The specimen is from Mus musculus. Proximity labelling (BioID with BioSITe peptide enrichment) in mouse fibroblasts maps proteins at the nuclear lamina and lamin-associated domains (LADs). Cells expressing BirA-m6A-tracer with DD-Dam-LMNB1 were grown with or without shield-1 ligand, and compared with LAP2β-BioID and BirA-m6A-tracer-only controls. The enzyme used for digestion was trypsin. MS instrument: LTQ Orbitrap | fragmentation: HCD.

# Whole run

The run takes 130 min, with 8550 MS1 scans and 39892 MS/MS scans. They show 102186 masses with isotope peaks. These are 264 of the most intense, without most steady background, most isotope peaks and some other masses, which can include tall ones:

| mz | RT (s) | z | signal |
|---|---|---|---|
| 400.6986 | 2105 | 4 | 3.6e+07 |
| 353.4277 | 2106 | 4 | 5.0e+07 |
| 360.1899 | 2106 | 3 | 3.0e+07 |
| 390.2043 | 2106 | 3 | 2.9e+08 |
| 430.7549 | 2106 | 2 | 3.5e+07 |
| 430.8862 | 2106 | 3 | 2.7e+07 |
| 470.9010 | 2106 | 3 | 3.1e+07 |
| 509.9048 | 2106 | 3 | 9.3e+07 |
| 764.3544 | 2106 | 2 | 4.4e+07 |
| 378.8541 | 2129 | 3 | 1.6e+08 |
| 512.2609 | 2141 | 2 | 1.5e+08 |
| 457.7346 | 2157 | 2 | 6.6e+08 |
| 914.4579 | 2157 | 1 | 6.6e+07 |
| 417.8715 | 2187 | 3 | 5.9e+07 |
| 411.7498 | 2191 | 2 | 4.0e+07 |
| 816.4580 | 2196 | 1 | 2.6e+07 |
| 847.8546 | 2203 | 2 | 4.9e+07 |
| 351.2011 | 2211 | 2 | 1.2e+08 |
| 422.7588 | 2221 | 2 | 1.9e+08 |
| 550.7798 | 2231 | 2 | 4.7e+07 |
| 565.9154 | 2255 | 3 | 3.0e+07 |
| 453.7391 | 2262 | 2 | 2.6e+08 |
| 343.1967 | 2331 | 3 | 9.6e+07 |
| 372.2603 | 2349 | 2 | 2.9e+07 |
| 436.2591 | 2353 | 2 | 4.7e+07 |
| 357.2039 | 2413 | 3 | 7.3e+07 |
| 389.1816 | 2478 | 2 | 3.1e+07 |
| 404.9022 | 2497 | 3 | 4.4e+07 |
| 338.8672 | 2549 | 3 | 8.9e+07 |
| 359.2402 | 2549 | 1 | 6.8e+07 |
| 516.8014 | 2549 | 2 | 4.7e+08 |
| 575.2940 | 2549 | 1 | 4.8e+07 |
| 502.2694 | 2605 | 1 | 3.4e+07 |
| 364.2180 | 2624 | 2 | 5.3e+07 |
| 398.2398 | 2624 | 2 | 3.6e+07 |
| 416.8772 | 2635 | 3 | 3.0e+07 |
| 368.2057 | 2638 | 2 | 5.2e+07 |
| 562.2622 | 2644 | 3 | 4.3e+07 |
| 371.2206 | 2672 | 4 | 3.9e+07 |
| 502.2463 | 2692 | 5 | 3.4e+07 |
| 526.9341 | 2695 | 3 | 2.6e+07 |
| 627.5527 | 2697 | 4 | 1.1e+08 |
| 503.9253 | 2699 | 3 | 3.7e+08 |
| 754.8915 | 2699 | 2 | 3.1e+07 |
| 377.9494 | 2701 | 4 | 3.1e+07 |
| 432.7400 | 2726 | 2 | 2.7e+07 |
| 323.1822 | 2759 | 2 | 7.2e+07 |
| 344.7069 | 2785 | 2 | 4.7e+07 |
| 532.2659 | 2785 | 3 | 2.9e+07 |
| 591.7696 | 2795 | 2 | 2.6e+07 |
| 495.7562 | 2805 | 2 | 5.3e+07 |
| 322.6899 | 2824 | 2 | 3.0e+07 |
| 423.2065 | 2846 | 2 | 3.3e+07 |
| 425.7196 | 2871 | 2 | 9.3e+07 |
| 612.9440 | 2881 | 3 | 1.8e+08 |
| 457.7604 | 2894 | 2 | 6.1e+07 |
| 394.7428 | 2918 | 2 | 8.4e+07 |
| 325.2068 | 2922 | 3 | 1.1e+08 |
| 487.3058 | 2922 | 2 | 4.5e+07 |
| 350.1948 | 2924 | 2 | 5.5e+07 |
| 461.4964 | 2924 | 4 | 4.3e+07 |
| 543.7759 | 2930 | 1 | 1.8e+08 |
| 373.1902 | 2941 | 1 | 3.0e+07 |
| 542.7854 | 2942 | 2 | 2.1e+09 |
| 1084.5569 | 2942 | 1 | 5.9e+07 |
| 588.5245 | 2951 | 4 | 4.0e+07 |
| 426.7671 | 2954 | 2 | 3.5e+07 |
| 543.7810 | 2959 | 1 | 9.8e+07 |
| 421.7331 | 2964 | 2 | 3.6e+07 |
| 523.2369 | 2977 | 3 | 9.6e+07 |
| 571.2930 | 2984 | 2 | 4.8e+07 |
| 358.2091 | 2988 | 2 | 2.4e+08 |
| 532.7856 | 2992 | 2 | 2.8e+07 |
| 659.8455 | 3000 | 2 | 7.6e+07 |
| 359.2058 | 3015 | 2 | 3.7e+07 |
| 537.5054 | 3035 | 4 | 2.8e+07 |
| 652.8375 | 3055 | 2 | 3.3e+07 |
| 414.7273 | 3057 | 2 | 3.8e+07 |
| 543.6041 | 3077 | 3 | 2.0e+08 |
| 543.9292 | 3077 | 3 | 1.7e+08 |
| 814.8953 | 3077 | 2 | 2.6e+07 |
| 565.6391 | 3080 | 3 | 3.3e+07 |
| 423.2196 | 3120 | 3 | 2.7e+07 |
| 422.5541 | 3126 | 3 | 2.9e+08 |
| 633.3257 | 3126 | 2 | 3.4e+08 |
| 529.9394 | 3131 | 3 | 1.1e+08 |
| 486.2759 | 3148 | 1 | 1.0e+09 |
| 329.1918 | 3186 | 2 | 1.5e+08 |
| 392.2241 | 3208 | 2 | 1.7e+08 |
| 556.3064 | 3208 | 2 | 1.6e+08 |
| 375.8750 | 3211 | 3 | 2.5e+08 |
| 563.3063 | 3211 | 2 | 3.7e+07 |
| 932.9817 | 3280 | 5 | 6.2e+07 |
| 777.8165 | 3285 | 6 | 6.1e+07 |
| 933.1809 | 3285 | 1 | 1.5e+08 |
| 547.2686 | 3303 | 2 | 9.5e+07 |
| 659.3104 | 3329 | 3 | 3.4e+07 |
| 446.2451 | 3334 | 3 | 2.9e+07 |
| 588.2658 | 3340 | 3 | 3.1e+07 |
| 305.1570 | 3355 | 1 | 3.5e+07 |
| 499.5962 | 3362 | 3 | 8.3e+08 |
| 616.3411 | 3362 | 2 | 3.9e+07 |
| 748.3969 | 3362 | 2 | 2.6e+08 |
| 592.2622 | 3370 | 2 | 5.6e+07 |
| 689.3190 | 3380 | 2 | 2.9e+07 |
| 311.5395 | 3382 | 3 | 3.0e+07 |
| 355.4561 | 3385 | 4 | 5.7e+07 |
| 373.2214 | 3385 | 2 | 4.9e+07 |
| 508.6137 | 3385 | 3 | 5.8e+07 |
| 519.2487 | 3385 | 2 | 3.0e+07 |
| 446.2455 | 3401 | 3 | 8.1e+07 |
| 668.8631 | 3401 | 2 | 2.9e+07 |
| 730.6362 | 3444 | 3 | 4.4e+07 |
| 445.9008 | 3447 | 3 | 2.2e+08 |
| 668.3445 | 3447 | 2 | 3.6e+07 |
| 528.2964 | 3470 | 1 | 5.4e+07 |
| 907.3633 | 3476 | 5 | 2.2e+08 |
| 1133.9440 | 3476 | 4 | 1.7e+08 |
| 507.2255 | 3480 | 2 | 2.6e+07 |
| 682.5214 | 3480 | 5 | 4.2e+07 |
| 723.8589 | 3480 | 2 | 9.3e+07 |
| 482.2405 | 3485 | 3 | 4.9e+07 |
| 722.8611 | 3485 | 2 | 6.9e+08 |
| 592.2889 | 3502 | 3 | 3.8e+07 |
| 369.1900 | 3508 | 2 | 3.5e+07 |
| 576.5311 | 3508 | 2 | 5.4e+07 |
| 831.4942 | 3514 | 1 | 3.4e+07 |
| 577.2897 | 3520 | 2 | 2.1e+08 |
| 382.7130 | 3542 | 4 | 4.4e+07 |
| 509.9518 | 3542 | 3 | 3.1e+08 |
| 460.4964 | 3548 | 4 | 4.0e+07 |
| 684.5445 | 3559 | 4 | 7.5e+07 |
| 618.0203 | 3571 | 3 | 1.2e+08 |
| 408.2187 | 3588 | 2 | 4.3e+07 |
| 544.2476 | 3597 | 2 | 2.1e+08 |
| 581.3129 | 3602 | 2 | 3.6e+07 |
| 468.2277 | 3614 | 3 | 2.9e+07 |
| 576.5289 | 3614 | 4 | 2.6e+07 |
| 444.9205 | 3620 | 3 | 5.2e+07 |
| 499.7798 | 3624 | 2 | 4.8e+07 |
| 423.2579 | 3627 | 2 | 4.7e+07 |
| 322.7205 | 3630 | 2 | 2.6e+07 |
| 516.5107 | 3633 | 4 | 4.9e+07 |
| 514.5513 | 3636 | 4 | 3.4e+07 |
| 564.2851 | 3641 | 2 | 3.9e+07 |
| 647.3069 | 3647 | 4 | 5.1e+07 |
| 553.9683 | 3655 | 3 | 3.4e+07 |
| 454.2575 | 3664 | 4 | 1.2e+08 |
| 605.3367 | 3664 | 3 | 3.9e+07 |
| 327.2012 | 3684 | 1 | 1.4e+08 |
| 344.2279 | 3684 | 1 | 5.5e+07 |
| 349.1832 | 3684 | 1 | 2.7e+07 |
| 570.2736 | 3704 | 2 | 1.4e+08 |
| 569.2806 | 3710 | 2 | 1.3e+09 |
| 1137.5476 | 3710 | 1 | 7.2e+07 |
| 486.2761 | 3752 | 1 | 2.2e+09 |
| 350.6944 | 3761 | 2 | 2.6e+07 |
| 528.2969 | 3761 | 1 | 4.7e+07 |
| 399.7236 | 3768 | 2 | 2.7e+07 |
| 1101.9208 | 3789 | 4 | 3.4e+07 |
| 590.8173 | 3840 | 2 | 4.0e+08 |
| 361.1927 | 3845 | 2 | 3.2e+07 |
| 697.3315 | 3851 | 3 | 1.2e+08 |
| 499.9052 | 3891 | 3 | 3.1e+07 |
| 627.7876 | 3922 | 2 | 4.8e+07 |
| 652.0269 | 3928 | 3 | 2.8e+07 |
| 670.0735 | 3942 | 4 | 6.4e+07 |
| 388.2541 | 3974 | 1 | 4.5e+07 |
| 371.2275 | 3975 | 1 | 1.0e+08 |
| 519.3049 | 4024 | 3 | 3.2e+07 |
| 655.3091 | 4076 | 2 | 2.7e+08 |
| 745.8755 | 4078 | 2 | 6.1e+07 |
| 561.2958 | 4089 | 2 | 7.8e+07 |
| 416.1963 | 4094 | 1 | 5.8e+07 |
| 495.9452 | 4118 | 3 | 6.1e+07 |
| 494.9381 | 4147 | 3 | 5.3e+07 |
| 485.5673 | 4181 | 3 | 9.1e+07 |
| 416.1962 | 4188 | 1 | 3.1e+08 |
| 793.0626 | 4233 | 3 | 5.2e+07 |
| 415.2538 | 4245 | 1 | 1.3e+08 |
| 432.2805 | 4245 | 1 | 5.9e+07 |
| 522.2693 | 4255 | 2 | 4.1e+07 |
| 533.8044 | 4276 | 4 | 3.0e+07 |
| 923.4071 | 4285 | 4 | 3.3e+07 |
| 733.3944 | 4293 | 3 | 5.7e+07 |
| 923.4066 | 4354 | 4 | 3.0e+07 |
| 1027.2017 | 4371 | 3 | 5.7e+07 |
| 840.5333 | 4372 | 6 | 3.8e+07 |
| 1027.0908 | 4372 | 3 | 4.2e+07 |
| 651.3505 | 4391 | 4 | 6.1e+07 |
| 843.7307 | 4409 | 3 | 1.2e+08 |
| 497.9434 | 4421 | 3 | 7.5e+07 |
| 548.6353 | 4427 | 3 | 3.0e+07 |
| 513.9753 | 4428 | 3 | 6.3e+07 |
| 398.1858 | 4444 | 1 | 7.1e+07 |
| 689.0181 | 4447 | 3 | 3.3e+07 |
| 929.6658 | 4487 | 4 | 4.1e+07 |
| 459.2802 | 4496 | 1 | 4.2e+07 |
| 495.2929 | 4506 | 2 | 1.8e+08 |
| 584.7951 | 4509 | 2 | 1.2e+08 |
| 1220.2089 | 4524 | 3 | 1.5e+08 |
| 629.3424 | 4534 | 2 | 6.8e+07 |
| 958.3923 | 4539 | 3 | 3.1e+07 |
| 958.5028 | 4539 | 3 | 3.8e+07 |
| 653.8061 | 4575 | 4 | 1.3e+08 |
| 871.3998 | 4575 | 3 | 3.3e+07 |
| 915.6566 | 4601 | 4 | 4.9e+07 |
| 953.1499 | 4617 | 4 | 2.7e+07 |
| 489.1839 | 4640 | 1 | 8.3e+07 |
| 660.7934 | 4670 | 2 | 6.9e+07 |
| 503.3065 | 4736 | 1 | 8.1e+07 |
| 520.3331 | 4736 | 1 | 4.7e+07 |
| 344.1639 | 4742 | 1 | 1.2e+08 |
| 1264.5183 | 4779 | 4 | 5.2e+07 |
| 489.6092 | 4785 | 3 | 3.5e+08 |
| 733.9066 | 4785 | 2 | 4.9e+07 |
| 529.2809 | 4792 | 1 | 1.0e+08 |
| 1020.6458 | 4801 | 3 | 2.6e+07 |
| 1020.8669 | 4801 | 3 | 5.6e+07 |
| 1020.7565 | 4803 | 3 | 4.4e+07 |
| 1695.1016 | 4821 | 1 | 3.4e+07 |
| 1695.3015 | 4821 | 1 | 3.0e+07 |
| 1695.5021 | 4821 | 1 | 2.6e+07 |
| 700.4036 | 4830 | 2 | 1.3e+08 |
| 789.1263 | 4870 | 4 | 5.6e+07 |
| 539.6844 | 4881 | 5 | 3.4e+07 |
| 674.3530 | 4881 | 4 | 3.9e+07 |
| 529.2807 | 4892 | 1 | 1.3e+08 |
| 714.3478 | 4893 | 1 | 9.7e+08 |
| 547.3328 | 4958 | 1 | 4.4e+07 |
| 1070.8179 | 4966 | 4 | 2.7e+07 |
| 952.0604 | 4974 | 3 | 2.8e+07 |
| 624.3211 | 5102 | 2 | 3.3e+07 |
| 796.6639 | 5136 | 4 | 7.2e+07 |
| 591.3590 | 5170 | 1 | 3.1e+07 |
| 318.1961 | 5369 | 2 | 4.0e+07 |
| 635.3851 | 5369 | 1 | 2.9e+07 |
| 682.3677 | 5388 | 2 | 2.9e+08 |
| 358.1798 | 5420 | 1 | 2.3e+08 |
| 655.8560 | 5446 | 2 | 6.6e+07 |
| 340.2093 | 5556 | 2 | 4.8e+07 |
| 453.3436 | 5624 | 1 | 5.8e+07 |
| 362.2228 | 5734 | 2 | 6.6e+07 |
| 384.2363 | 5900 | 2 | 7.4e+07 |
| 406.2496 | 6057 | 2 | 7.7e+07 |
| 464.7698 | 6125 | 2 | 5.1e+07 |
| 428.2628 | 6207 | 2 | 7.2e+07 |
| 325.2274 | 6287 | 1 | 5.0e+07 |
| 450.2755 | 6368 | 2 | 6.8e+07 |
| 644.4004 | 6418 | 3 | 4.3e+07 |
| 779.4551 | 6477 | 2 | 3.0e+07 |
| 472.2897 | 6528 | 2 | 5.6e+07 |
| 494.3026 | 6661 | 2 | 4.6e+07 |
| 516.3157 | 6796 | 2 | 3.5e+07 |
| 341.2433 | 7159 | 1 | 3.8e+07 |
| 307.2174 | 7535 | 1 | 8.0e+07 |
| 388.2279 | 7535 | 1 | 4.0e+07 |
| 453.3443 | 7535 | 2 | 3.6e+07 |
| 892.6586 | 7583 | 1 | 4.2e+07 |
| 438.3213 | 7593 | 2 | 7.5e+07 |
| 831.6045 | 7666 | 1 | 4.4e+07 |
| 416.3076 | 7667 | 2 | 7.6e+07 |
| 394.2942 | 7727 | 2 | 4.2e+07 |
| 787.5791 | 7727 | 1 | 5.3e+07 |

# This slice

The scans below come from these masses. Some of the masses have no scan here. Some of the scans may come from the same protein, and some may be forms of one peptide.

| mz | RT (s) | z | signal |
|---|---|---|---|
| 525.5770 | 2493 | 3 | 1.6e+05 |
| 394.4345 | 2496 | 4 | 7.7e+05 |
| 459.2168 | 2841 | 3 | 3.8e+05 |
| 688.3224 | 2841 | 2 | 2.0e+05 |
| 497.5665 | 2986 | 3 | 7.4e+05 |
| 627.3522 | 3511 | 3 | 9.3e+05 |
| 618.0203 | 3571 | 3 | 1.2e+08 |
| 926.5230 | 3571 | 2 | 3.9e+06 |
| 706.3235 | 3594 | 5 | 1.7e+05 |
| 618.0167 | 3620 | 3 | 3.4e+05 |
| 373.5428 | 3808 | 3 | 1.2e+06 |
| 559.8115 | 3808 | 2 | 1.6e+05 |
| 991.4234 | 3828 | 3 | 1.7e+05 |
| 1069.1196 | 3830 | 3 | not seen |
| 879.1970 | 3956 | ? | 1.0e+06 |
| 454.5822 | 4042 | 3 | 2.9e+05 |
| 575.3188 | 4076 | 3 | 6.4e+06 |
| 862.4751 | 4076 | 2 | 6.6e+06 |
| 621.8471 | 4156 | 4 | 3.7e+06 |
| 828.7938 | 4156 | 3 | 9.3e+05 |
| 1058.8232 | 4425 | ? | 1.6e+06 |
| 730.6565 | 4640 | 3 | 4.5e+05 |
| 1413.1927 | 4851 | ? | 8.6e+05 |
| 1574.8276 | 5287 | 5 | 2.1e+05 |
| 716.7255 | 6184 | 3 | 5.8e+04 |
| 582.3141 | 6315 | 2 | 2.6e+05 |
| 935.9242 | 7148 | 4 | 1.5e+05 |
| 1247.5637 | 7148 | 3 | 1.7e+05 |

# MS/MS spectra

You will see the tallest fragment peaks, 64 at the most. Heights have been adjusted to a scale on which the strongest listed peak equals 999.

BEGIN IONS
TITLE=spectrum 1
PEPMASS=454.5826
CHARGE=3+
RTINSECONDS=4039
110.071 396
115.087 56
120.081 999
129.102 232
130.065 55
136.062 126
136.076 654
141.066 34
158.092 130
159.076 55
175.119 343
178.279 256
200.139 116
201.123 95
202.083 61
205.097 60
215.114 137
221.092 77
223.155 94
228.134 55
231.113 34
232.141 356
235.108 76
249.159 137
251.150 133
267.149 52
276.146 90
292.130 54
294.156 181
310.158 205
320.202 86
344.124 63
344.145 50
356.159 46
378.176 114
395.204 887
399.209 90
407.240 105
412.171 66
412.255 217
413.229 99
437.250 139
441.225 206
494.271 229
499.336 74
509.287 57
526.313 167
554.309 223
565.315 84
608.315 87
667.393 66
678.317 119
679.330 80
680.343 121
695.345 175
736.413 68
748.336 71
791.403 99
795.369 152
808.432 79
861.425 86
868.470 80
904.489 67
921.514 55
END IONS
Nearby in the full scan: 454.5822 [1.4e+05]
Sequence: FGVHLISNVYGR, 99%
From: TAR DNA-binding protein 43 (Tardbp, Q8R0B4)
Fragment assignments:
110.071,immonium H
120.081,immonium F
136.076,immonium Y
158.092,y1-NH3
175.119,y1
201.123,int IS
202.083,int SN
205.097,b2
215.114,y2-NH3
221.092,int YG
223.155,int HL-CO
232.141,y2
251.150,int HL
294.156,int GVH
378.176,y3-NH3
395.204,y3
407.240,int GVHL
413.229,a4
441.225,b4
494.271,y4
526.313,a5
554.309,b5
608.315,y5
667.393,b6
678.317,y6-NH3
695.345,y6
736.413,b7-H2O
791.403,y7-NH3
808.432,y7
868.470,b8
904.489,y8-NH3
921.514,y8

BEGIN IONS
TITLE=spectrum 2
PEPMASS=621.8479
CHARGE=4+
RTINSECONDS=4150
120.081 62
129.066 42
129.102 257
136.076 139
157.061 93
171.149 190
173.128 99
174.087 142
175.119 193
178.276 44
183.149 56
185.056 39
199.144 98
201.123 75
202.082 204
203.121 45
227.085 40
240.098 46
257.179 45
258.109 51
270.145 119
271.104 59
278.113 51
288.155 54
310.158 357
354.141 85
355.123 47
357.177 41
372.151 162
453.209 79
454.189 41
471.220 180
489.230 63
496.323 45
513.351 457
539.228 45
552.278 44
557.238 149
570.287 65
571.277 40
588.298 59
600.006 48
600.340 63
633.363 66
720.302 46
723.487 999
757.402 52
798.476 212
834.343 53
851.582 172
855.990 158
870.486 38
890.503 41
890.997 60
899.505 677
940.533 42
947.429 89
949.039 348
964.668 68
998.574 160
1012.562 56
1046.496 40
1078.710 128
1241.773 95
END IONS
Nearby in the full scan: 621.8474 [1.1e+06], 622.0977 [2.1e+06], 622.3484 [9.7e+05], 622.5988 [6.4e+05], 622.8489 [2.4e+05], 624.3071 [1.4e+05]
Sequence: NSSTVVVSDK(+226.08)YNLKPIPLKR, 90%
From: Serine/threonine-protein phosphatase 1 regulatory subunit 10 (Ppp1r10, Q80W00)
Fragment assignments:
136.076,immonium Y
171.149,int VV-CO
173.128,int TV-CO
174.087,a2
175.119,y1
185.056,b2-NH3
199.144,int VV
201.123,int TV
202.082,b2
257.179,y4++
270.145,int STV-H2O
271.104,b3-H2O
278.113,int YN
288.155,int STV
372.151,b4-H2O
471.220,b5-H2O
489.230,b5
496.323,y4-NH3
513.351,y4
539.228,int SDK(+226.08)-H2O
557.238,int SDK(+226.08)
570.287,b6-H2O
571.277,b6-NH3
588.298,b6
600.006,y13+++
600.340,y13+++ isotope
720.302,int SDK(+226.08)Y
723.487,y6
798.476,y11++
851.582,y7
855.990,y12++
890.503,y13-H2O++
890.997,y13-NH3++
899.505,y13++
940.533,y14-NH3++
949.039,y14++
964.668,y8
998.574,y15++
1078.710,y9
1241.773,y10

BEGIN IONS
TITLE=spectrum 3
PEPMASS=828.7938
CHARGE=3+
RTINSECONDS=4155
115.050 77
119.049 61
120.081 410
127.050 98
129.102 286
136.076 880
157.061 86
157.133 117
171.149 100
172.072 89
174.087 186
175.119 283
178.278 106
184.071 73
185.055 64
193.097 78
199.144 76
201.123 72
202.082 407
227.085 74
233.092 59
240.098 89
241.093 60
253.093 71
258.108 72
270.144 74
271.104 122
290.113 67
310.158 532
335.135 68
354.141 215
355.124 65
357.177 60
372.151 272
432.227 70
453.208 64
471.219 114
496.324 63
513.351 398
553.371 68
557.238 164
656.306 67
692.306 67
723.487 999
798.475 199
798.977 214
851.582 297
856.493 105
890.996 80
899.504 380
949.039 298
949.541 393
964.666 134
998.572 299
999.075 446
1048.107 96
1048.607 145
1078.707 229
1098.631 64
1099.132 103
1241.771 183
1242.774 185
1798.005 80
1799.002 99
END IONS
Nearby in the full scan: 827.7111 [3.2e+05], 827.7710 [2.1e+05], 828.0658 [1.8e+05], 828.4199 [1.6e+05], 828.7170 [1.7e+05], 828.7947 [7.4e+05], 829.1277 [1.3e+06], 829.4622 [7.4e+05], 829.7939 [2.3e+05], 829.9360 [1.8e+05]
The same neutral mass as scan 2, at another charge and at about the same time. Shared peaks include that scan's y7, y8, y9, y10, y11++, y13++, y14++ and y15++.
Sequence: NSSTVVVSDK(+226.08)YNLKPIPLKR, 90%
From: Serine/threonine-protein phosphatase 1 regulatory subunit 10 (Ppp1r10, Q80W00)
Fragment assignments:
136.076,immonium Y
171.149,int VV-CO
174.087,a2
175.119,y1
184.071,b2-H2O
185.055,b2-NH3
199.144,int VV
201.123,int TV
202.082,b2
271.104,b3-H2O
372.151,b4-H2O
471.219,b5-H2O
496.324,y4-NH3
513.351,y4
557.238,int SDK(+226.08)
656.306,int VSDK(+226.08)
723.487,y6
798.475,y11++
798.977,y11++ isotope
851.582,y7
890.996,y13-NH3++
899.504,y13++
949.039,y14++
949.541,y14++ isotope
964.666,y8
998.572,y15++
999.075,y15++ isotope
1048.107,y16++
1048.607,y16++ isotope
1078.707,y9
1098.631,y17++
1099.132,y17++ isotope
1241.771,y10
1242.774,y10 isotope
1798.005,y13
1799.002,y13 isotope

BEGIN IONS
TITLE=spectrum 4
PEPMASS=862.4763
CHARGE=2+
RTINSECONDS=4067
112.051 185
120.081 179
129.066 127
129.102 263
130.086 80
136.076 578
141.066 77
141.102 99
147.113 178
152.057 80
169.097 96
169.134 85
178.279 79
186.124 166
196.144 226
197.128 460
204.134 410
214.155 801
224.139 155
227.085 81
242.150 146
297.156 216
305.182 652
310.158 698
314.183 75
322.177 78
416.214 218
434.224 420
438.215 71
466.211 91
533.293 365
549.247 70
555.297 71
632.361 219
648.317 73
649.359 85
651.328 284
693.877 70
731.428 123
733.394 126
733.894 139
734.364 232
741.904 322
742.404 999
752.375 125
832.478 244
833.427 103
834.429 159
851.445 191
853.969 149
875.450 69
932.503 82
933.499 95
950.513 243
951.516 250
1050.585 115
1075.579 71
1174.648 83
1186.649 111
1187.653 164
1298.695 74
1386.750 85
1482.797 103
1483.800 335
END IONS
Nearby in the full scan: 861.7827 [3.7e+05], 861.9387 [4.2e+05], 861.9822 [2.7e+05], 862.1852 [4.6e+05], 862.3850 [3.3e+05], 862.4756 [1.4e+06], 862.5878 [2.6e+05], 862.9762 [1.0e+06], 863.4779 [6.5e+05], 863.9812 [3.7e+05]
Sequence: QLPAQK(+226.08)TVVVETGK, 90%
From: TOX high mobility group box family member 4 (Tox4, Q8BU11)
Fragment assignments:
129.102,y1-H2O
130.086,y1-NH3
147.113,y1
186.124,y2-H2O
204.134,y2
214.155,a2
224.139,b2-H2O
242.150,b2
297.156,int PAQ
305.182,y3
322.177,b3-NH3
416.214,y4-H2O
434.224,y4
533.293,y5
555.297,int K(+226.08)TV
632.361,y6
651.328,int PAQK(+226.08)
731.428,y7
733.394,y12-NH3++
733.894,y12-NH3++ isotope
741.904,y12++
752.375,int PAQK(+226.08)T
832.478,y8
851.445,int PAQK(+226.08)TV
853.969,p-NH3++
875.450,b6-NH3
1186.649,y9
1482.797,y12

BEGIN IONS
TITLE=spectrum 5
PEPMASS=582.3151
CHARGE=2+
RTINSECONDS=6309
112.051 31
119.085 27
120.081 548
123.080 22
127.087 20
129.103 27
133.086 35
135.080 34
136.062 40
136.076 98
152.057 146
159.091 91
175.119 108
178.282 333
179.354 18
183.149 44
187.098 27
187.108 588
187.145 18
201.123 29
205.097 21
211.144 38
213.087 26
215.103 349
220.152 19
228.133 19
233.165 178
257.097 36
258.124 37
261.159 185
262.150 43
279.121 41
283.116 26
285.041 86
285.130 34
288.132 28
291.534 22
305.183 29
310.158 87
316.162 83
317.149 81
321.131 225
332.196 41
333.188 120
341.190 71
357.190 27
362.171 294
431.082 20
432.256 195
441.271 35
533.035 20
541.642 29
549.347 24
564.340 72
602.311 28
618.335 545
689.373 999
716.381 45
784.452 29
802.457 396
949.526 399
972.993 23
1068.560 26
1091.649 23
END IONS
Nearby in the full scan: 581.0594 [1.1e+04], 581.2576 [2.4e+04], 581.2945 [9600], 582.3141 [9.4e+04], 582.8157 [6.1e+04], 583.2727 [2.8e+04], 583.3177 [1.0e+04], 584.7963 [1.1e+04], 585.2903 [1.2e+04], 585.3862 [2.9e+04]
Sequence: DVFLAWVASR, 99%
From: TOX high mobility group box family member 4 (Tox4, Q8BU11)
Fragment assignments:
120.081,immonium F
159.091,immonium W
175.119,y1
187.108,a2
215.103,b2
233.165,int FL-CO
258.124,int AW
261.159,int FL
262.150,y2
316.162,y3-NH3
332.196,int FLA
333.188,y3
357.190,int AWV
362.171,b3
432.256,y4
618.335,y5
689.373,y6
784.452,y7-H2O
802.457,y7
949.526,y8

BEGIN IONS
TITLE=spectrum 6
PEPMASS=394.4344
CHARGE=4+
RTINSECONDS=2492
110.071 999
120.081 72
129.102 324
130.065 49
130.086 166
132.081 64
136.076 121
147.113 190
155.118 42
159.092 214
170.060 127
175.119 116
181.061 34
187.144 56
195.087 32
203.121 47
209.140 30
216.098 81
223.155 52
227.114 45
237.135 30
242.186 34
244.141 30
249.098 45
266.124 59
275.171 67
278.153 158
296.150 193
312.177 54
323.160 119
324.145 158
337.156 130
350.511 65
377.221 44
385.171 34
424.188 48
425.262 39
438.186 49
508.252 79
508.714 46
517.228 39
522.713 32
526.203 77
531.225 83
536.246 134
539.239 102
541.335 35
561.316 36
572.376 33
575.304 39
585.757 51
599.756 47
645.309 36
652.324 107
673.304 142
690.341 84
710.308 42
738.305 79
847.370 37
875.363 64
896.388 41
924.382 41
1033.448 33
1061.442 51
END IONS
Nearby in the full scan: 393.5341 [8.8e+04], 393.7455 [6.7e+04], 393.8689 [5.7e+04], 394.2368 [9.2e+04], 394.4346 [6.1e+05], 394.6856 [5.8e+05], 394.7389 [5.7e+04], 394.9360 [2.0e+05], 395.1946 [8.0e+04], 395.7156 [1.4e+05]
Sequence: HWSDSRYEHVMK, 99%
From: Procollagen galactosyltransferase 1 (Colgalt1, Q8K297)
Fragment assignments:
110.071,immonium H
129.102,y1-H2O
130.086,y1-NH3
136.076,immonium Y
147.113,y1
159.092,immonium W
209.140,int HV-CO
237.135,int HV
244.141,int SR
278.153,y2
296.150,a2
324.145,b2
350.511,y8+++
377.221,y3
385.171,b6++
522.713,b8-NH3++
526.203,b4
531.225,b8++
536.246,int SRYE
599.756,b9++
1033.448,a8
1061.442,b8

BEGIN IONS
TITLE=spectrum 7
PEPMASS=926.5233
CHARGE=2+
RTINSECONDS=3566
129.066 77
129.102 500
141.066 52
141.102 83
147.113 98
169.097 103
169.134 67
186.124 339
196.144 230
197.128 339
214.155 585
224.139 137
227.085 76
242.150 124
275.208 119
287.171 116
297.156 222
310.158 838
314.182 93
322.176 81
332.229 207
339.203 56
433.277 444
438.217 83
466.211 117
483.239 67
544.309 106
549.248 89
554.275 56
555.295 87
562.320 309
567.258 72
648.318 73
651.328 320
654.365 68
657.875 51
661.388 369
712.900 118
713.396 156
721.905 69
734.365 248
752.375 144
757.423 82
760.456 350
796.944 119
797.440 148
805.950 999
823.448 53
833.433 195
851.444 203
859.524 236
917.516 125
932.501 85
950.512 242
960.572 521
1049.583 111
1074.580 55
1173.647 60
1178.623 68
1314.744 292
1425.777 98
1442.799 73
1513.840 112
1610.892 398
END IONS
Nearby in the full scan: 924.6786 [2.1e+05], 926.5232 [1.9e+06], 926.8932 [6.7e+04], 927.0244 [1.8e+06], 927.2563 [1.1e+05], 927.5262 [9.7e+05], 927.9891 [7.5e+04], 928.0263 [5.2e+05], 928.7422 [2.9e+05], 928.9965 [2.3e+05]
Against scan 4, this peptide measures about 128.09 Da heavier. The peaks in common include that scan's b2 and y1. Moved by the same mass: scan 4's y2 to 332.229 (y3 here), y3 to 433.277 (y4 here), y4 to 562.320 (y5 here), y5 to 661.388 (y6 here), y6 to 760.456 (y7 here).
Sequence: QLPAQK(+226.08)TVVVETGKK, 90%
From: TOX high mobility group box family member 4 (Tox4, Q8BU11)
Fragment assignments:
129.102,y1-H2O
141.102,int PA-CO
147.113,y1
169.097,int PA
186.124,int GK
214.155,a2
224.139,b2-H2O
242.150,b2
275.208,y2
287.171,int TGK
297.156,int PAQ
322.176,b3-NH3
332.229,y3
339.203,b3
433.277,y4
483.239,int QK(+226.08)
544.309,y5-H2O
554.275,int AQK(+226.08)
555.295,int K(+226.08)TV
562.320,y5
651.328,int PAQK(+226.08)
654.365,int K(+226.08)TVV
657.875,y10++
661.388,y6
712.900,y11-H2O++
713.396,y11-NH3++
721.905,y11++
752.375,int PAQK(+226.08)T
757.423,y12++
760.456,y7
796.944,y13-H2O++
797.440,y13-NH3++
805.950,y13++
851.444,int PAQK(+226.08)TV
859.524,y8
917.516,p-H2O++
960.572,y9
1074.580,b8-H2O
1173.647,b9-H2O
1314.744,y10
1425.777,y11-NH3
1442.799,y11
1513.840,y12
1610.892,y13

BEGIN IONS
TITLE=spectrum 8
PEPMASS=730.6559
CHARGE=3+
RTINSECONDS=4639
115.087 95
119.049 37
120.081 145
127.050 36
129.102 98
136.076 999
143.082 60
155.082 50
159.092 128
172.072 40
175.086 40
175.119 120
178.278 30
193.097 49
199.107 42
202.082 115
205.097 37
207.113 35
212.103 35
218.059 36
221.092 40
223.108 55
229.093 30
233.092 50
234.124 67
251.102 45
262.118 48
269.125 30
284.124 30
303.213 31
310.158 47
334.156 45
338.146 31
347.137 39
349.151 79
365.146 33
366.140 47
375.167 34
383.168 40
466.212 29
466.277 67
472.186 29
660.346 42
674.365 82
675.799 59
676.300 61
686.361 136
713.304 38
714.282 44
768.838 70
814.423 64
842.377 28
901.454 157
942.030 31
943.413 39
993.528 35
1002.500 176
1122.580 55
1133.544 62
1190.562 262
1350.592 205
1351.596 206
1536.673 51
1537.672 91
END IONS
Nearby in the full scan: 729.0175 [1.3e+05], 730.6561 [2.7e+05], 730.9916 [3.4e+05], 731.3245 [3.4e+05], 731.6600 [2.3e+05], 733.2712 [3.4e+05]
Sequence: AAYSNFWC(+57.02)GMTSQGYYKR, 99%
From: Procollagen galactosyltransferase 1 (Colgalt1, Q8K297)
Fragment assignments:
115.087,a2
120.081,immonium F
136.076,immonium Y
143.082,b2
159.092,immonium W
175.119,y1
193.097,int GY-CO
202.082,int SN
218.059,int C(+57.02)G
221.092,int GY
223.108,int YS-CO
233.092,int YS-H2O
234.124,int NF-CO
251.102,int YS
262.118,int NF
303.213,y2
334.156,int FW
347.137,int YSN-H2O
349.151,int SNF
365.146,int YSN
375.167,b4-H2O
466.277,y3
675.799,y11++
676.300,y11++ isotope
686.361,y5
768.838,y12++
814.423,y6
842.377,y13++
901.454,y7
1002.500,y8
1133.544,y9
1190.562,y10
1350.592,y11
1351.596,y11 isotope
1536.673,y12
1537.672,y12 isotope

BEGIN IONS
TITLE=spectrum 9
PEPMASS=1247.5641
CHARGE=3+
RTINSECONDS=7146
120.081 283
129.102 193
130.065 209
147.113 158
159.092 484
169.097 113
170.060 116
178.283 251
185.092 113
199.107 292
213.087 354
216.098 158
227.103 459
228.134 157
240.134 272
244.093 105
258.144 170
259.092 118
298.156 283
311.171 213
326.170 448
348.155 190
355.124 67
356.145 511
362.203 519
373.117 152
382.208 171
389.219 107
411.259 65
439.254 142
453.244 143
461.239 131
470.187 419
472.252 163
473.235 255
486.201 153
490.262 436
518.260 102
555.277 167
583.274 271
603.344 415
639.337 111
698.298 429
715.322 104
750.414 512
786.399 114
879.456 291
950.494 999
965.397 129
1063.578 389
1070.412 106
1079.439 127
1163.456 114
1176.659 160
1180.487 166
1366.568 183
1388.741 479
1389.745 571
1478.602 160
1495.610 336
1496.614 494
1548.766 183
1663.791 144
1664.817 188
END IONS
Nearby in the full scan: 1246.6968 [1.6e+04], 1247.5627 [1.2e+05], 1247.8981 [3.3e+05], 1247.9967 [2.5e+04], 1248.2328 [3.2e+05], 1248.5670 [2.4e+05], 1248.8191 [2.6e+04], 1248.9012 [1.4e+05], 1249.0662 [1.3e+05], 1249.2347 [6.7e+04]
Sequence: WKGFSDEDNTWEPEENLDC(+57.02)PDLIAEFLQSQK, 99%
From: Chromobox protein homolog 1 (Cbx1, P83917)
Fragment assignments:
120.081,immonium F
129.102,y1-H2O
147.113,y1
159.092,immonium W
185.092,int PD-CO
199.107,int EP-CO
213.087,int PD
216.098,int NT
227.103,int EP
228.134,int NL
244.093,int EN
258.144,y2-NH3
259.092,int EE
298.156,b2-NH3
326.170,int PDL
348.155,int AEF
356.145,int EPE
362.203,y3
373.117,int DC(+57.02)P
389.219,int FLQ
439.254,int PDLI
461.239,int IAEF
470.187,int PEEN
472.252,y4-H2O
473.235,y4-NH3
486.201,int LDC(+57.02)P
490.262,y4
518.260,int EFLQ
583.274,int PEENL
603.344,y5
639.337,int PDLIAE
698.298,int PEENLD
750.414,y6
879.456,y7
950.494,y8
965.397,b8
1063.578,y9
1079.439,b9
1163.456,b10-NH3
1176.659,y10
1180.487,b10
1366.568,b11
1388.741,y12
1389.745,y12 isotope
1495.610,b12
1496.614,b12 isotope
1548.766,y13
1663.791,y14

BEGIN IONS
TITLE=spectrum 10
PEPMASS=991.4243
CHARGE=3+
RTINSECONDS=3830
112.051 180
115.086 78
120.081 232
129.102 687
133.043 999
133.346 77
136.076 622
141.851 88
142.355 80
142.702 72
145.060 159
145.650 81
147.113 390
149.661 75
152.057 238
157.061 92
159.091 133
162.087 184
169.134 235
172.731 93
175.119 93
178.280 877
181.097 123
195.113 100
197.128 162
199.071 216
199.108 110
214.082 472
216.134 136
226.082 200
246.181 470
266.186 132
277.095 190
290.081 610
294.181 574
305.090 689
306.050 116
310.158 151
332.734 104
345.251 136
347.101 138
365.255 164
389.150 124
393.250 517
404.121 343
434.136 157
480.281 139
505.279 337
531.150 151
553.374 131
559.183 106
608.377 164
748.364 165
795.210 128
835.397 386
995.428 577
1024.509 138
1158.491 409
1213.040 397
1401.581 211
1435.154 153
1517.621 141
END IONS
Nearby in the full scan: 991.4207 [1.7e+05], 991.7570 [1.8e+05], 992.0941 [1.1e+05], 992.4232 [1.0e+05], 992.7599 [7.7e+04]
Sequence: SGC(+57.02)ENPPVVSKDWDNEYC(+57.02)SNEC(+57.02)VVK, 99%
From: TOX high mobility group box family member 4 (Tox4, Q8BU11)
Fragment assignments:
129.102,y1-H2O
133.043,immonium C(cam)
136.076,immonium Y
145.060,b2
147.113,y1
159.091,immonium W
246.181,y2
277.095,a3
294.181,int PPV
305.090,b3
345.251,y3
347.101,int GC(+57.02)E
389.150,int EC(+57.02)V
393.250,int PPVV
404.121,int C(+57.02)EN
434.136,b4
480.281,int PPVVS
505.279,y4
531.150,b5-NH3
608.377,int PPVVSK
748.364,y6
835.397,y7
995.428,y8
1158.491,y9
1213.040,y20++
1401.581,y11

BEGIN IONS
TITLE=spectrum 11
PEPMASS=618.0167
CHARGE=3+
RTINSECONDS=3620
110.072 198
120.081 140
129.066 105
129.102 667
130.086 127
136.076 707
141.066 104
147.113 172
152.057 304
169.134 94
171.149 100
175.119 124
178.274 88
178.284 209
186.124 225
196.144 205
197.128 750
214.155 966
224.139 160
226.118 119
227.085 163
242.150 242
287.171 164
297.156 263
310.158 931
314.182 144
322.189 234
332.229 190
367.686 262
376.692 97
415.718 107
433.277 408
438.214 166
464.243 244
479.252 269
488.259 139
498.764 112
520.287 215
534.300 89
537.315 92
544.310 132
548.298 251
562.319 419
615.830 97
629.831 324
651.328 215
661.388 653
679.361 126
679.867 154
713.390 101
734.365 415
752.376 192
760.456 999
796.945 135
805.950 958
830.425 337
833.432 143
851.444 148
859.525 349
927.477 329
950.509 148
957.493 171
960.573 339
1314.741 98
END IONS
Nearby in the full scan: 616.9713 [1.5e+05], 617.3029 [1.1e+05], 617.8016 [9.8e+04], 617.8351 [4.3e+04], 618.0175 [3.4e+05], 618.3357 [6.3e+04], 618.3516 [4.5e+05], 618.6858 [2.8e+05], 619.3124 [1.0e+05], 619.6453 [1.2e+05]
Same neutral mass as scan 7, at another charge. The peaks in common include scan 7's y4, y5, y6, y7, y8, y9, y10 and y13++.
Sequence: QLPAQK(+226.08)TVVVETGKK, 90%
From: TOX high mobility group box family member 4 (Tox4, Q8BU11)
Fragment assignments:
129.102,y1-H2O
130.086,y1-NH3
147.113,y1
186.124,int GK
214.155,a2
224.139,b2-H2O
242.150,b2
287.171,int TGK
297.156,int PAQ
322.189,y6-H2O++
332.229,y3
433.277,y4
488.259,b7-H2O++
520.287,b5-H2O
544.310,y5-H2O
562.319,y5
651.328,int PAQK(+226.08)
661.388,y6
713.390,y11-NH3++
752.376,int PAQK(+226.08)T
760.456,y7
796.945,y13-H2O++
805.950,y13++
851.444,int PAQK(+226.08)TV
859.525,y8
960.573,y9
1314.741,y10

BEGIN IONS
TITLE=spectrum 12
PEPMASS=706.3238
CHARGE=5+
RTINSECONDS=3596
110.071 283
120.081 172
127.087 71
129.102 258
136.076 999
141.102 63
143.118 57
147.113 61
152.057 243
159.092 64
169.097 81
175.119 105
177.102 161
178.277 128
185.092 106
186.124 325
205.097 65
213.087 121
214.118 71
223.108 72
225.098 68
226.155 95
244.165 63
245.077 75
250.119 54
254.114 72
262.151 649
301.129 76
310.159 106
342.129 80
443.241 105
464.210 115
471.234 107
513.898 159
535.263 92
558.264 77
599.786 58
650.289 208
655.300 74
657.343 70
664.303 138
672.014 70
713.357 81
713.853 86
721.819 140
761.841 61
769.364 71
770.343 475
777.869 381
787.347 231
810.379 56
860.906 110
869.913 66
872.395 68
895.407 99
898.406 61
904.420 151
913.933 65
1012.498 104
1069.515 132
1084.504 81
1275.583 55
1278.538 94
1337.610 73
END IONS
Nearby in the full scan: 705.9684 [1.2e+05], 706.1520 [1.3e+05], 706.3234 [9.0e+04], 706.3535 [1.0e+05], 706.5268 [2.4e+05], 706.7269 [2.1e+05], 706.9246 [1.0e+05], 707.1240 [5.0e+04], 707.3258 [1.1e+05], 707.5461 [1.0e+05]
Sequence: GLYHSVEWRPAEEPSSYPDEEGPKHWSDSR, 99%
From: Procollagen galactosyltransferase 1 (Colgalt1, Q8K297)
Fragment assignments:
110.071,immonium H
136.076,immonium Y
141.102,int PA-CO
143.118,a2
159.092,immonium W
169.097,int PA
175.119,y1
185.092,int PS
213.087,int PD
225.098,int HS
226.155,int PK
245.077,int DE
262.151,y2
301.129,int YH
342.129,int PDE
443.241,a4
464.210,y4
471.234,b4
513.898,y13+++
535.263,y9++
558.264,b5
599.786,y10++
650.289,y5
655.300,y11-H2O++
657.343,b6
664.303,y11++
713.357,b12++
713.853,b12++ isotope
721.819,y12++
769.364,b13-NH3++
770.343,y13++
777.869,b13++
787.347,y6
860.906,b15-H2O++
869.913,b15++
898.406,y7-NH3
904.420,b16-H2O++
1012.498,y8
1069.515,y9

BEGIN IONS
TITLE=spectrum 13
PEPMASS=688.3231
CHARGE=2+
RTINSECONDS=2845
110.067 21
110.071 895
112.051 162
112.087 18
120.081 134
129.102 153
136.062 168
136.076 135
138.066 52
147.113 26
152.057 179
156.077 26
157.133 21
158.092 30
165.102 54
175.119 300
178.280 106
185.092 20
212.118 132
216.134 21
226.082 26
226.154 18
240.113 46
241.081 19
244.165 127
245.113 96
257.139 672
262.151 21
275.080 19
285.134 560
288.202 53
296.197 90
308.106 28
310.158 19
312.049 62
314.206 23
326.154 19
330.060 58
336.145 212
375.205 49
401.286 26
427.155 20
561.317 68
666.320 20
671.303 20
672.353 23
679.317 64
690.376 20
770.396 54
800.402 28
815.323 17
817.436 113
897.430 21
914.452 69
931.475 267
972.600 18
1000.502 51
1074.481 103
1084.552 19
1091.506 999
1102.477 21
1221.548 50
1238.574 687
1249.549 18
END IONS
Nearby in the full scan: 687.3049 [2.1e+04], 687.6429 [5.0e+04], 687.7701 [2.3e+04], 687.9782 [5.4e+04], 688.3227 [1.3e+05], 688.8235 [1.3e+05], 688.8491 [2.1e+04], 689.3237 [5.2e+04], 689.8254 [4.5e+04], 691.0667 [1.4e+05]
Sequence: HFC(+57.02)NQQC(+57.02)LLR, 99%
From: Zinc finger MYM-type protein 3 (Zmym3, Q9JLM4)
Fragment assignments:
110.071,immonium H
112.087,immonium R-NH3
120.081,immonium F
158.092,y1-NH3
175.119,y1
257.139,a2
275.080,int C(+57.02)N
285.134,b2
288.202,y2
308.106,int FC(+57.02)
401.286,y3
427.155,b3-H2O
561.317,y4
672.353,y5-NH3
679.317,p-H2O++
800.402,y6-NH3
815.323,b6
817.436,y6
914.452,y7-NH3
931.475,y7
1074.481,y8-NH3
1091.506,y8
1221.548,y9-NH3
1238.574,y9

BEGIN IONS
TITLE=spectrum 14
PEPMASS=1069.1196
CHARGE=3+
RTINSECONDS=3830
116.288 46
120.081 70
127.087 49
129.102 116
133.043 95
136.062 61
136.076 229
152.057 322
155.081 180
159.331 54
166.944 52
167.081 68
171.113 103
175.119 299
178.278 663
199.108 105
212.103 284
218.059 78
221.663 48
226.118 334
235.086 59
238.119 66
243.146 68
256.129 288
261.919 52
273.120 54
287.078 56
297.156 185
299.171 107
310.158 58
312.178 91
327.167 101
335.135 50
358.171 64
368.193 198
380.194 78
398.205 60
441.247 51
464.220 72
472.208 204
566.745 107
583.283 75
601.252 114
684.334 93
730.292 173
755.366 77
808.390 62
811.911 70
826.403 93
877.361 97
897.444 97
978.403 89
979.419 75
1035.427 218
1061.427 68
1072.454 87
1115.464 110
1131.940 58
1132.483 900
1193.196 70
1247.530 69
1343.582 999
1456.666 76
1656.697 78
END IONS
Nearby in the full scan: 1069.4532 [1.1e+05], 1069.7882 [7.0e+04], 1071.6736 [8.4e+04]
Sequence: TPGAAASGAAAASEDGSC(+57.02)GC(+57.02)LPNPGTFEEC(+57.02)HR, 99%
From: Mitochondrial import receptor subunit TOM40 homolog (Tomm40, Q9QYA2)
Fragment assignments:
120.081,immonium F
127.087,int PG-CO
133.043,immonium C(cam)
155.081,int PG
171.113,a2
175.119,y1
199.108,b2
212.103,int PN
218.059,int C(+57.02)G
226.118,int PGA
238.119,b3-H2O
256.129,b3
297.156,int PGAA
299.171,a4
312.178,y2
327.167,b4
368.193,int PGAAA
380.194,b5-H2O
398.205,b5
472.208,y3
566.745,y9++
601.252,y4
684.334,b9
730.292,y5
755.366,b10
808.390,b11-H2O
826.403,b11
877.361,y6
897.444,b12
978.403,y7
1035.427,y8
1115.464,y9-NH3
1132.483,y9
1343.582,y11
1456.666,y12
1656.697,y14-NH3

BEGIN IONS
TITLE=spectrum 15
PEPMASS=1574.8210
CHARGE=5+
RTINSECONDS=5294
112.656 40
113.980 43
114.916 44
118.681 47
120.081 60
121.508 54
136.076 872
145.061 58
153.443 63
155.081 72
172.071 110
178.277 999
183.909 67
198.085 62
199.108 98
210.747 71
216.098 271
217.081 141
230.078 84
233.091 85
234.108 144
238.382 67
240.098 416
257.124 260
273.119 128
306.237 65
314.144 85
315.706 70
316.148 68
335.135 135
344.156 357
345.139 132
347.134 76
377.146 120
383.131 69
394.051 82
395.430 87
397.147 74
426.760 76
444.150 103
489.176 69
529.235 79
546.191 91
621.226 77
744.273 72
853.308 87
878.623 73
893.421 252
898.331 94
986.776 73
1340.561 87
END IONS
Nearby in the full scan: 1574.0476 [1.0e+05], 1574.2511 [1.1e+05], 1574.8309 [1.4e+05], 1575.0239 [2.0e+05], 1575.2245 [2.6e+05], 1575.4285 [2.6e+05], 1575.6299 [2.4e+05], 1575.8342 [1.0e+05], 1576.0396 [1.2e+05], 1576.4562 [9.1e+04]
Sequence: no peptide assigned

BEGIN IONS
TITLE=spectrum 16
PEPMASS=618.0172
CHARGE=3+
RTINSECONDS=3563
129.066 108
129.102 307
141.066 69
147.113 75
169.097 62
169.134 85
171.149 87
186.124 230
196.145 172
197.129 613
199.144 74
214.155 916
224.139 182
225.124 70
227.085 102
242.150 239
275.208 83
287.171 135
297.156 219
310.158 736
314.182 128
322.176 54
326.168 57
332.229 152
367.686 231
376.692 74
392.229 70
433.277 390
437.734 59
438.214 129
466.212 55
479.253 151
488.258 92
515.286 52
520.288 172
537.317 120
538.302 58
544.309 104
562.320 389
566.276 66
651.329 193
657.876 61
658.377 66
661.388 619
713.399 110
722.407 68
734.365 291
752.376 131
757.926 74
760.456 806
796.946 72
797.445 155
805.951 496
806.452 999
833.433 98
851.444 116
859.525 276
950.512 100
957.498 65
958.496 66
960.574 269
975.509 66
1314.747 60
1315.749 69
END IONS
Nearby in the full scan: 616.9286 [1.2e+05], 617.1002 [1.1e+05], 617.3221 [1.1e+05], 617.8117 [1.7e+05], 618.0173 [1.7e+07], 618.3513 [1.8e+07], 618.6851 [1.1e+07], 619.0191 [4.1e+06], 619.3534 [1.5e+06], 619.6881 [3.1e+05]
Same precursor as scan 11. Shared peaks include scan 11's y4, y5, y6, y7, y8, y9, y10 and y13++.
Sequence: QLPAQK(+226.08)TVVVETGKK, 90%
From: TOX high mobility group box family member 4 (Tox4, Q8BU11)
Fragment assignments:
129.102,y1-H2O
147.113,y1
169.097,int PA
171.149,int VV-CO
186.124,int GK
199.144,int VV
214.155,a2
224.139,b2-H2O
225.124,b2-NH3
242.150,b2
275.208,y2
287.171,int TGK
297.156,int PAQ
322.176,b3-NH3
332.229,y3
392.229,b4-H2O
433.277,y4
437.734,b6-H2O++
488.258,b7-H2O++
520.288,b5-H2O
538.302,b5
544.309,y5-H2O
562.320,y5
651.329,int PAQK(+226.08)
657.876,y10++
658.377,y10++ isotope
661.388,y6
713.399,y11-NH3++
752.376,int PAQK(+226.08)T
760.456,y7
796.946,y13-H2O++
805.951,y13++
851.444,int PAQK(+226.08)TV
859.525,y8
960.574,y9
975.509,b7-H2O
1314.747,y10
1315.749,y10 isotope

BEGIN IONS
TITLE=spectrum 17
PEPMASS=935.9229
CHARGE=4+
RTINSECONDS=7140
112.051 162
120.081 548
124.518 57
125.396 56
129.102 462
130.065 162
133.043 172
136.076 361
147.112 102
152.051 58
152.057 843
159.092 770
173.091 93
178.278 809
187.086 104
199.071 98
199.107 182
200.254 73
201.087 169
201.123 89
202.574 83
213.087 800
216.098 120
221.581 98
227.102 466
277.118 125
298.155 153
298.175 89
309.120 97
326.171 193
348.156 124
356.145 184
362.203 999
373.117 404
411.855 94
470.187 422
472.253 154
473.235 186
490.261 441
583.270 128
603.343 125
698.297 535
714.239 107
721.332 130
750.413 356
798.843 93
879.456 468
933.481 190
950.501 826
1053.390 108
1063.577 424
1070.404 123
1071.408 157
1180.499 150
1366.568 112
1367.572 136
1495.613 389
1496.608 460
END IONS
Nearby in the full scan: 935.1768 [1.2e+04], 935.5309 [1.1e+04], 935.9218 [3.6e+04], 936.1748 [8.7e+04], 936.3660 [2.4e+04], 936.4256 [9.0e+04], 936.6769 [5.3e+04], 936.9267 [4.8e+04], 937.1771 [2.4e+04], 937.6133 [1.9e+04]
Same neutral mass as scan 9, in a different charge state and at about the same time. The peaks in common include scan 9's y1, y3, y4, y5, y6, y7, y8 and y9.
Sequence: WKGFSDEDNTWEPEENLDC(+57.02)PDLIAEFLQSQK, 90%
From: Chromobox protein homolog 1 (Cbx1, P83917)
Fragment assignments:
120.081,immonium F
129.102,y1-H2O
133.043,immonium C(cam)
147.112,y1
159.092,immonium W
173.091,y3-NH3++
199.107,int EP-CO
201.087,int AE
213.087,int PD
216.098,int NT
227.102,int EP
277.118,int EF
298.155,b2-NH3
326.171,int PDL
348.156,int AEF
356.145,int EPE
362.203,y3
373.117,int DC(+57.02)P
470.187,int PEEN
472.253,y4-H2O
473.235,y4-NH3
490.261,y4
583.270,int PEENL
603.343,y5
698.297,int PEENLD
721.332,b6
750.413,y6
879.456,y7
950.501,y8
1063.577,y9
1180.499,b10
1366.568,b11
1367.572,b11 isotope
1495.613,b12
1496.608,b12 isotope

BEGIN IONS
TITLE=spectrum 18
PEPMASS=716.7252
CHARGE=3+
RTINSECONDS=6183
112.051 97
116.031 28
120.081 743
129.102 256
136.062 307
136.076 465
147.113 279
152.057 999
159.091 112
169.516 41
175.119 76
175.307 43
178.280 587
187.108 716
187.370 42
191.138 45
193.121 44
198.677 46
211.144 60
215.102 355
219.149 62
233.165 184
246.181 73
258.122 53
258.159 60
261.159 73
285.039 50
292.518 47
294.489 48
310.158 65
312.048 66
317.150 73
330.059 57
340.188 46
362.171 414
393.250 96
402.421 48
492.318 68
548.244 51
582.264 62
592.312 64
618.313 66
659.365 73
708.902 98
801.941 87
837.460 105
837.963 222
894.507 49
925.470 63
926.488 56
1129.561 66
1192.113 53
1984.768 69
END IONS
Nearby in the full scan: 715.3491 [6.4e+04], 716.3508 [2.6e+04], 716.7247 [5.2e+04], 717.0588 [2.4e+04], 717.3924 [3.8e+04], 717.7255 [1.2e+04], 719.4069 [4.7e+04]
Sequence: DVFLAWVASRNPNSVVFVK, 99%
From: TOX high mobility group box family member 4 (Tox4, Q8BU11)
Fragment assignments:
120.081,immonium F
129.102,y1-H2O
147.113,y1
159.091,immonium W
187.108,a2
215.102,b2
246.181,y2
362.171,b3
393.250,y3
492.318,y4
659.365,y12++
708.902,y13++
801.941,y14++
837.460,y15++

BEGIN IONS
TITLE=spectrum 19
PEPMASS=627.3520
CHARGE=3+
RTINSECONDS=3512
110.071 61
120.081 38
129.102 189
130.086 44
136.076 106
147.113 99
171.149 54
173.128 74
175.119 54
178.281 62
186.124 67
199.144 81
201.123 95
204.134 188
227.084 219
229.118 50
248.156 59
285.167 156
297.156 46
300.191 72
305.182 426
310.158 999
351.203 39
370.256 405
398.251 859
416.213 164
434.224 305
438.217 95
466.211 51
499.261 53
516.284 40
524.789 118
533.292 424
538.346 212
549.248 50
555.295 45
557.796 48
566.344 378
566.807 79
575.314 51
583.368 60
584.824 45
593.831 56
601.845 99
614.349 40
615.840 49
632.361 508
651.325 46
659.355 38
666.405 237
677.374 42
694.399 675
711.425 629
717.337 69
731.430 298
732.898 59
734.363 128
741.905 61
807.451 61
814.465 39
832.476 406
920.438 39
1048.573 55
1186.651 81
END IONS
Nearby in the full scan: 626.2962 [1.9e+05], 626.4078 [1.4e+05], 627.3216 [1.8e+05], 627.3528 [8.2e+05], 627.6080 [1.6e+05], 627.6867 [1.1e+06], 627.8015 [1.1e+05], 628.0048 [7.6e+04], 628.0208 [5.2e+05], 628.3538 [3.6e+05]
Against scan 4, this peptide measures about 156.10 Da heavier. Shared peaks include that scan's y3, y4, y5, y6, y7, y8, y9 and y12++. Shifted by that mass: that scan's b2 to 398.251 (b3 here).
Sequence: RQLPAQK(+226.08)TVVVETGK, 90%
From: TOX high mobility group box family member 4 (Tox4, Q8BU11)
Fragment assignments:
129.102,y1-H2O
130.086,y1-NH3
147.113,y1
171.149,int VV-CO
173.128,int TV-CO
186.124,y2-H2O
199.144,int VV
201.123,int TV
204.134,y2
229.118,int VE
248.156,b4++
285.167,b2
297.156,int PAQ
300.191,int TVV
305.182,y3
370.256,a3
398.251,b3
416.213,y4-H2O
434.224,y4
524.789,b7++
533.292,y5
538.346,a5
555.295,int K(+226.08)TV
566.344,b5
575.314,b8++
584.824,y9-H2O++
593.831,y9++
614.349,y6-H2O
615.840,b9-H2O++
632.361,y6
651.325,int PAQK(+226.08)
666.405,a6
677.374,b6-NH3
694.399,b6
731.430,y7
732.898,y12-H2O++
741.905,y12++
814.465,y8-H2O
832.476,y8
1048.573,b7
1186.651,y9

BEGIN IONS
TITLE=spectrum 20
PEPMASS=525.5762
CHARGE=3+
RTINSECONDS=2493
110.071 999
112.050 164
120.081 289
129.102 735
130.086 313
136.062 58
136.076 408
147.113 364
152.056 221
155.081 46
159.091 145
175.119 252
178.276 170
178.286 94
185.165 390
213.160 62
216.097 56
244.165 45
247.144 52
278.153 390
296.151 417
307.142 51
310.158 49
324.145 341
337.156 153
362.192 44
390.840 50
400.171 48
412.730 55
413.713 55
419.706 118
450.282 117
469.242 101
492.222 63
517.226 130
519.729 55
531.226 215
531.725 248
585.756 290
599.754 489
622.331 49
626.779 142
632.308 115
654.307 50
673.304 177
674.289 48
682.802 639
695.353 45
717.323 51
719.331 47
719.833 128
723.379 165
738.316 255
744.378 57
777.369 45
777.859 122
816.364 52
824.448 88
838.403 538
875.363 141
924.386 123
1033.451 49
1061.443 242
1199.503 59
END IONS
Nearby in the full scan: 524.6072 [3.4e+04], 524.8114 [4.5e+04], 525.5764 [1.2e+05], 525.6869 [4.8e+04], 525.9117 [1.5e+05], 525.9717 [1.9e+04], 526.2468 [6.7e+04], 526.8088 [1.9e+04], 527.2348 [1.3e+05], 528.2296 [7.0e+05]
Same neutral mass as scan 6, at another charge and at about the same time. Recurring here: that scan's b2, b8, b8++, b9++, y1 and y2.
Sequence: HWSDSRYEHVMK, 98%
From: Procollagen galactosyltransferase 1 (Colgalt1, Q8K297)
Fragment assignments:
110.071,immonium H
129.102,y1-H2O
130.086,y1-NH3
136.076,immonium Y
147.113,y1
159.091,immonium W
278.153,y2
296.151,a2
324.145,b2
531.226,b8++
531.725,b8++ isotope
599.754,b9++
719.331,y11++
1033.451,a8
1061.443,b8

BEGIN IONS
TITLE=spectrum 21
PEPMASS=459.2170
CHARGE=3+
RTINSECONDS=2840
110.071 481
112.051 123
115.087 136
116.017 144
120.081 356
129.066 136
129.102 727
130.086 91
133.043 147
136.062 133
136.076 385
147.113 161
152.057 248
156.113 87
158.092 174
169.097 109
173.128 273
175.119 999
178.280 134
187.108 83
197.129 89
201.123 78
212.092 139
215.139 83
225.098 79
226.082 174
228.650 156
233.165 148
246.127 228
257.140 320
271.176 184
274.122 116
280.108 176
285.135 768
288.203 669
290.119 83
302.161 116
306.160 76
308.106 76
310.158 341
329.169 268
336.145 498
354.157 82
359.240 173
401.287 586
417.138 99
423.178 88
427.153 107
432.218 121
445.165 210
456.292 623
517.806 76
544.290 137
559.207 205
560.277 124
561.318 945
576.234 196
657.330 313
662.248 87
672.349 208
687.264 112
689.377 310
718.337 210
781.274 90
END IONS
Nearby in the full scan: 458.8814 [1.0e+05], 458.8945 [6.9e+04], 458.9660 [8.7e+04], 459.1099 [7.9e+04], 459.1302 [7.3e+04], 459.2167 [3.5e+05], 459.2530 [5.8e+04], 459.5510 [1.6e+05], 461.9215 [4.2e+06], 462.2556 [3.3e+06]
The same neutral mass as scan 13, at another charge and at about the same time. The peaks in common include that scan's b2, y1, y2, y3 and y4.
Sequence: HFC(+57.02)NQQC(+57.02)LLR, 99%
From: Zinc finger MYM-type protein 3 (Zmym3, Q9JLM4)
Fragment assignments:
110.071,immonium H
120.081,immonium F
133.043,immonium C(cam)
158.092,y1-NH3
175.119,y1
246.127,int C(+57.02)L-CO
257.140,a2
271.176,y2-NH3
274.122,int C(+57.02)L
280.108,b4++
285.135,b2
288.203,y2
308.106,int FC(+57.02)
401.287,y3
427.153,b3-H2O
445.165,b3
544.290,y4-NH3
559.207,b4
561.318,y4
672.349,y5-NH3
687.264,b5
689.377,y5

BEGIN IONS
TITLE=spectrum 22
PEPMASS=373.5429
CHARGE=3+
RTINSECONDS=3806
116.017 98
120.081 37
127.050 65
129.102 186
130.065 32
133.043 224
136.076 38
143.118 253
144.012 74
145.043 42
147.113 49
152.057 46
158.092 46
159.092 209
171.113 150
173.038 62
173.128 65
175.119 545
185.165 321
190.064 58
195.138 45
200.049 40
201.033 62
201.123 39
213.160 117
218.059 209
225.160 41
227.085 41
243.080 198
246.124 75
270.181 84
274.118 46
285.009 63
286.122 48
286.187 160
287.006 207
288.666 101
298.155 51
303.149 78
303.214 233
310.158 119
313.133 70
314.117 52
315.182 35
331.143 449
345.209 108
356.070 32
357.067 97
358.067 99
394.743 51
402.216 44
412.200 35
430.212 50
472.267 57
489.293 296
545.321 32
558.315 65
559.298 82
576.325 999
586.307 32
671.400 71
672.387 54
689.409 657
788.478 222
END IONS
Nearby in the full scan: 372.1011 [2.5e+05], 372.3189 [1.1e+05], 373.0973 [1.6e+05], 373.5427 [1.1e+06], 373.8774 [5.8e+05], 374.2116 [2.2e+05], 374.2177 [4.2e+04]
Sequence: C(+57.02)GLVLSWKR, 99%
From: RNA-binding protein 25 (Rbm25, B2RY56)
Fragment assignments:
133.043,a1
143.118,int GL-CO
158.092,y1-NH3
159.092,immonium W
171.113,int GL
173.128,int LS-CO
175.119,y1
185.165,int LV-CO
190.064,a2
200.049,b2-H2O
201.123,int LS
213.160,int LV
218.059,b2
246.124,int SW-CO
270.181,int GLV
274.118,int SW
286.187,y2-NH3
288.666,y4++
303.149,a3
303.214,y2
313.133,b3-H2O
315.182,int WK
331.143,b3
345.209,y5++
394.743,y6++
402.216,a4
412.200,b4-H2O
430.212,b4
472.267,y3-NH3
489.293,y3
558.315,y4-H2O
559.298,y4-NH3
576.325,y4
671.400,y5-H2O
672.387,y5-NH3
689.409,y5
788.478,y6

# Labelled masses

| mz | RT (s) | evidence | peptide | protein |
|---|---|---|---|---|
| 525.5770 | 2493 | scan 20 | HWSDSRYEHVMK | Colgalt1 |
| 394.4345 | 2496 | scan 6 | HWSDSRYEHVMK | Colgalt1 |
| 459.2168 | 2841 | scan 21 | HFC(+57.02)NQQC(+57.02)LLR | Zmym3 |
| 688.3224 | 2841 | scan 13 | HFC(+57.02)NQQC(+57.02)LLR | Zmym3 |
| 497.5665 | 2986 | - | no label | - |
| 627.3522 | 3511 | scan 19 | RQLPAQK(+226.08)TVVVETGK | Tox4 |
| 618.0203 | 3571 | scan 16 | QLPAQK(+226.08)TVVVETGKK | Tox4 |
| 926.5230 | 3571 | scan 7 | QLPAQK(+226.08)TVVVETGKK | Tox4 |
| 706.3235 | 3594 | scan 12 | GLYHSVEWRPAEEPSSYPDEEGPKHWSDSR | Colgalt1 |
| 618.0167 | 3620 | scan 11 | QLPAQK(+226.08)TVVVETGKK | Tox4 |
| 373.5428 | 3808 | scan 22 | C(+57.02)GLVLSWKR | Rbm25 |
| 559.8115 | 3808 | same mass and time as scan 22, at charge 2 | C(+57.02)GLVLSWKR | Rbm25 |
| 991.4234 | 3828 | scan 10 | SGC(+57.02)ENPPVVSKDWDNEYC(+57.02)SNEC(+57.02)VVK | Tox4 |
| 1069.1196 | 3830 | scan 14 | TPGAAASGAAAASEDGSC(+57.02)GC(+57.02)LPNPGTFEEC(+57.02)HR | Tomm40 |
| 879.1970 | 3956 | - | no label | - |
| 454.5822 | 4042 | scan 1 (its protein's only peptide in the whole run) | FGVHLISNVYGR | Tardbp (rests on one peptide) |
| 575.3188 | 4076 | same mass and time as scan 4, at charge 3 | QLPAQK(+226.08)TVVVETGK | Tox4 |
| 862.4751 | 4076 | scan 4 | QLPAQK(+226.08)TVVVETGK | Tox4 |
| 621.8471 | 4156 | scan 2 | NSSTVVVSDK(+226.08)YNLKPIPLKR | Ppp1r10 |
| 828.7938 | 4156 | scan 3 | NSSTVVVSDK(+226.08)YNLKPIPLKR | Ppp1r10 |
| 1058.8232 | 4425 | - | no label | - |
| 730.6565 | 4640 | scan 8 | AAYSNFWC(+57.02)GMTSQGYYKR | Colgalt1 |
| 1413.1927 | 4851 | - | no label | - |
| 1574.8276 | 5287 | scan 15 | no label | - |
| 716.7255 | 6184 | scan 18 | DVFLAWVASRNPNSVVFVK | Tox4 |
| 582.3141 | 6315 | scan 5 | DVFLAWVASR | Tox4 |
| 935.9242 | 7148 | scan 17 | WKGFSDEDNTWEPEENLDC(+57.02)PDLIAEFLQSQK | Cbx1 |
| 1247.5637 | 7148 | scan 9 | WKGFSDEDNTWEPEENLDC(+57.02)PDLIAEFLQSQK | Cbx1 |

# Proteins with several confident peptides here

- Scans 4, 5, 7, 10, 11, 16, 18 and 19: 6 peptides of TOX high mobility group box family member 4 (Tox4, Q8BU11). These scans cover residues 193-208, 573-597 and 601-619 of its 619 residues.
- Scans 6, 8, 12 and 20: 3 peptides of Procollagen galactosyltransferase 1 (Colgalt1, Q8K297). These scans cover residues 105-140 and 191-208 of its 617 residues.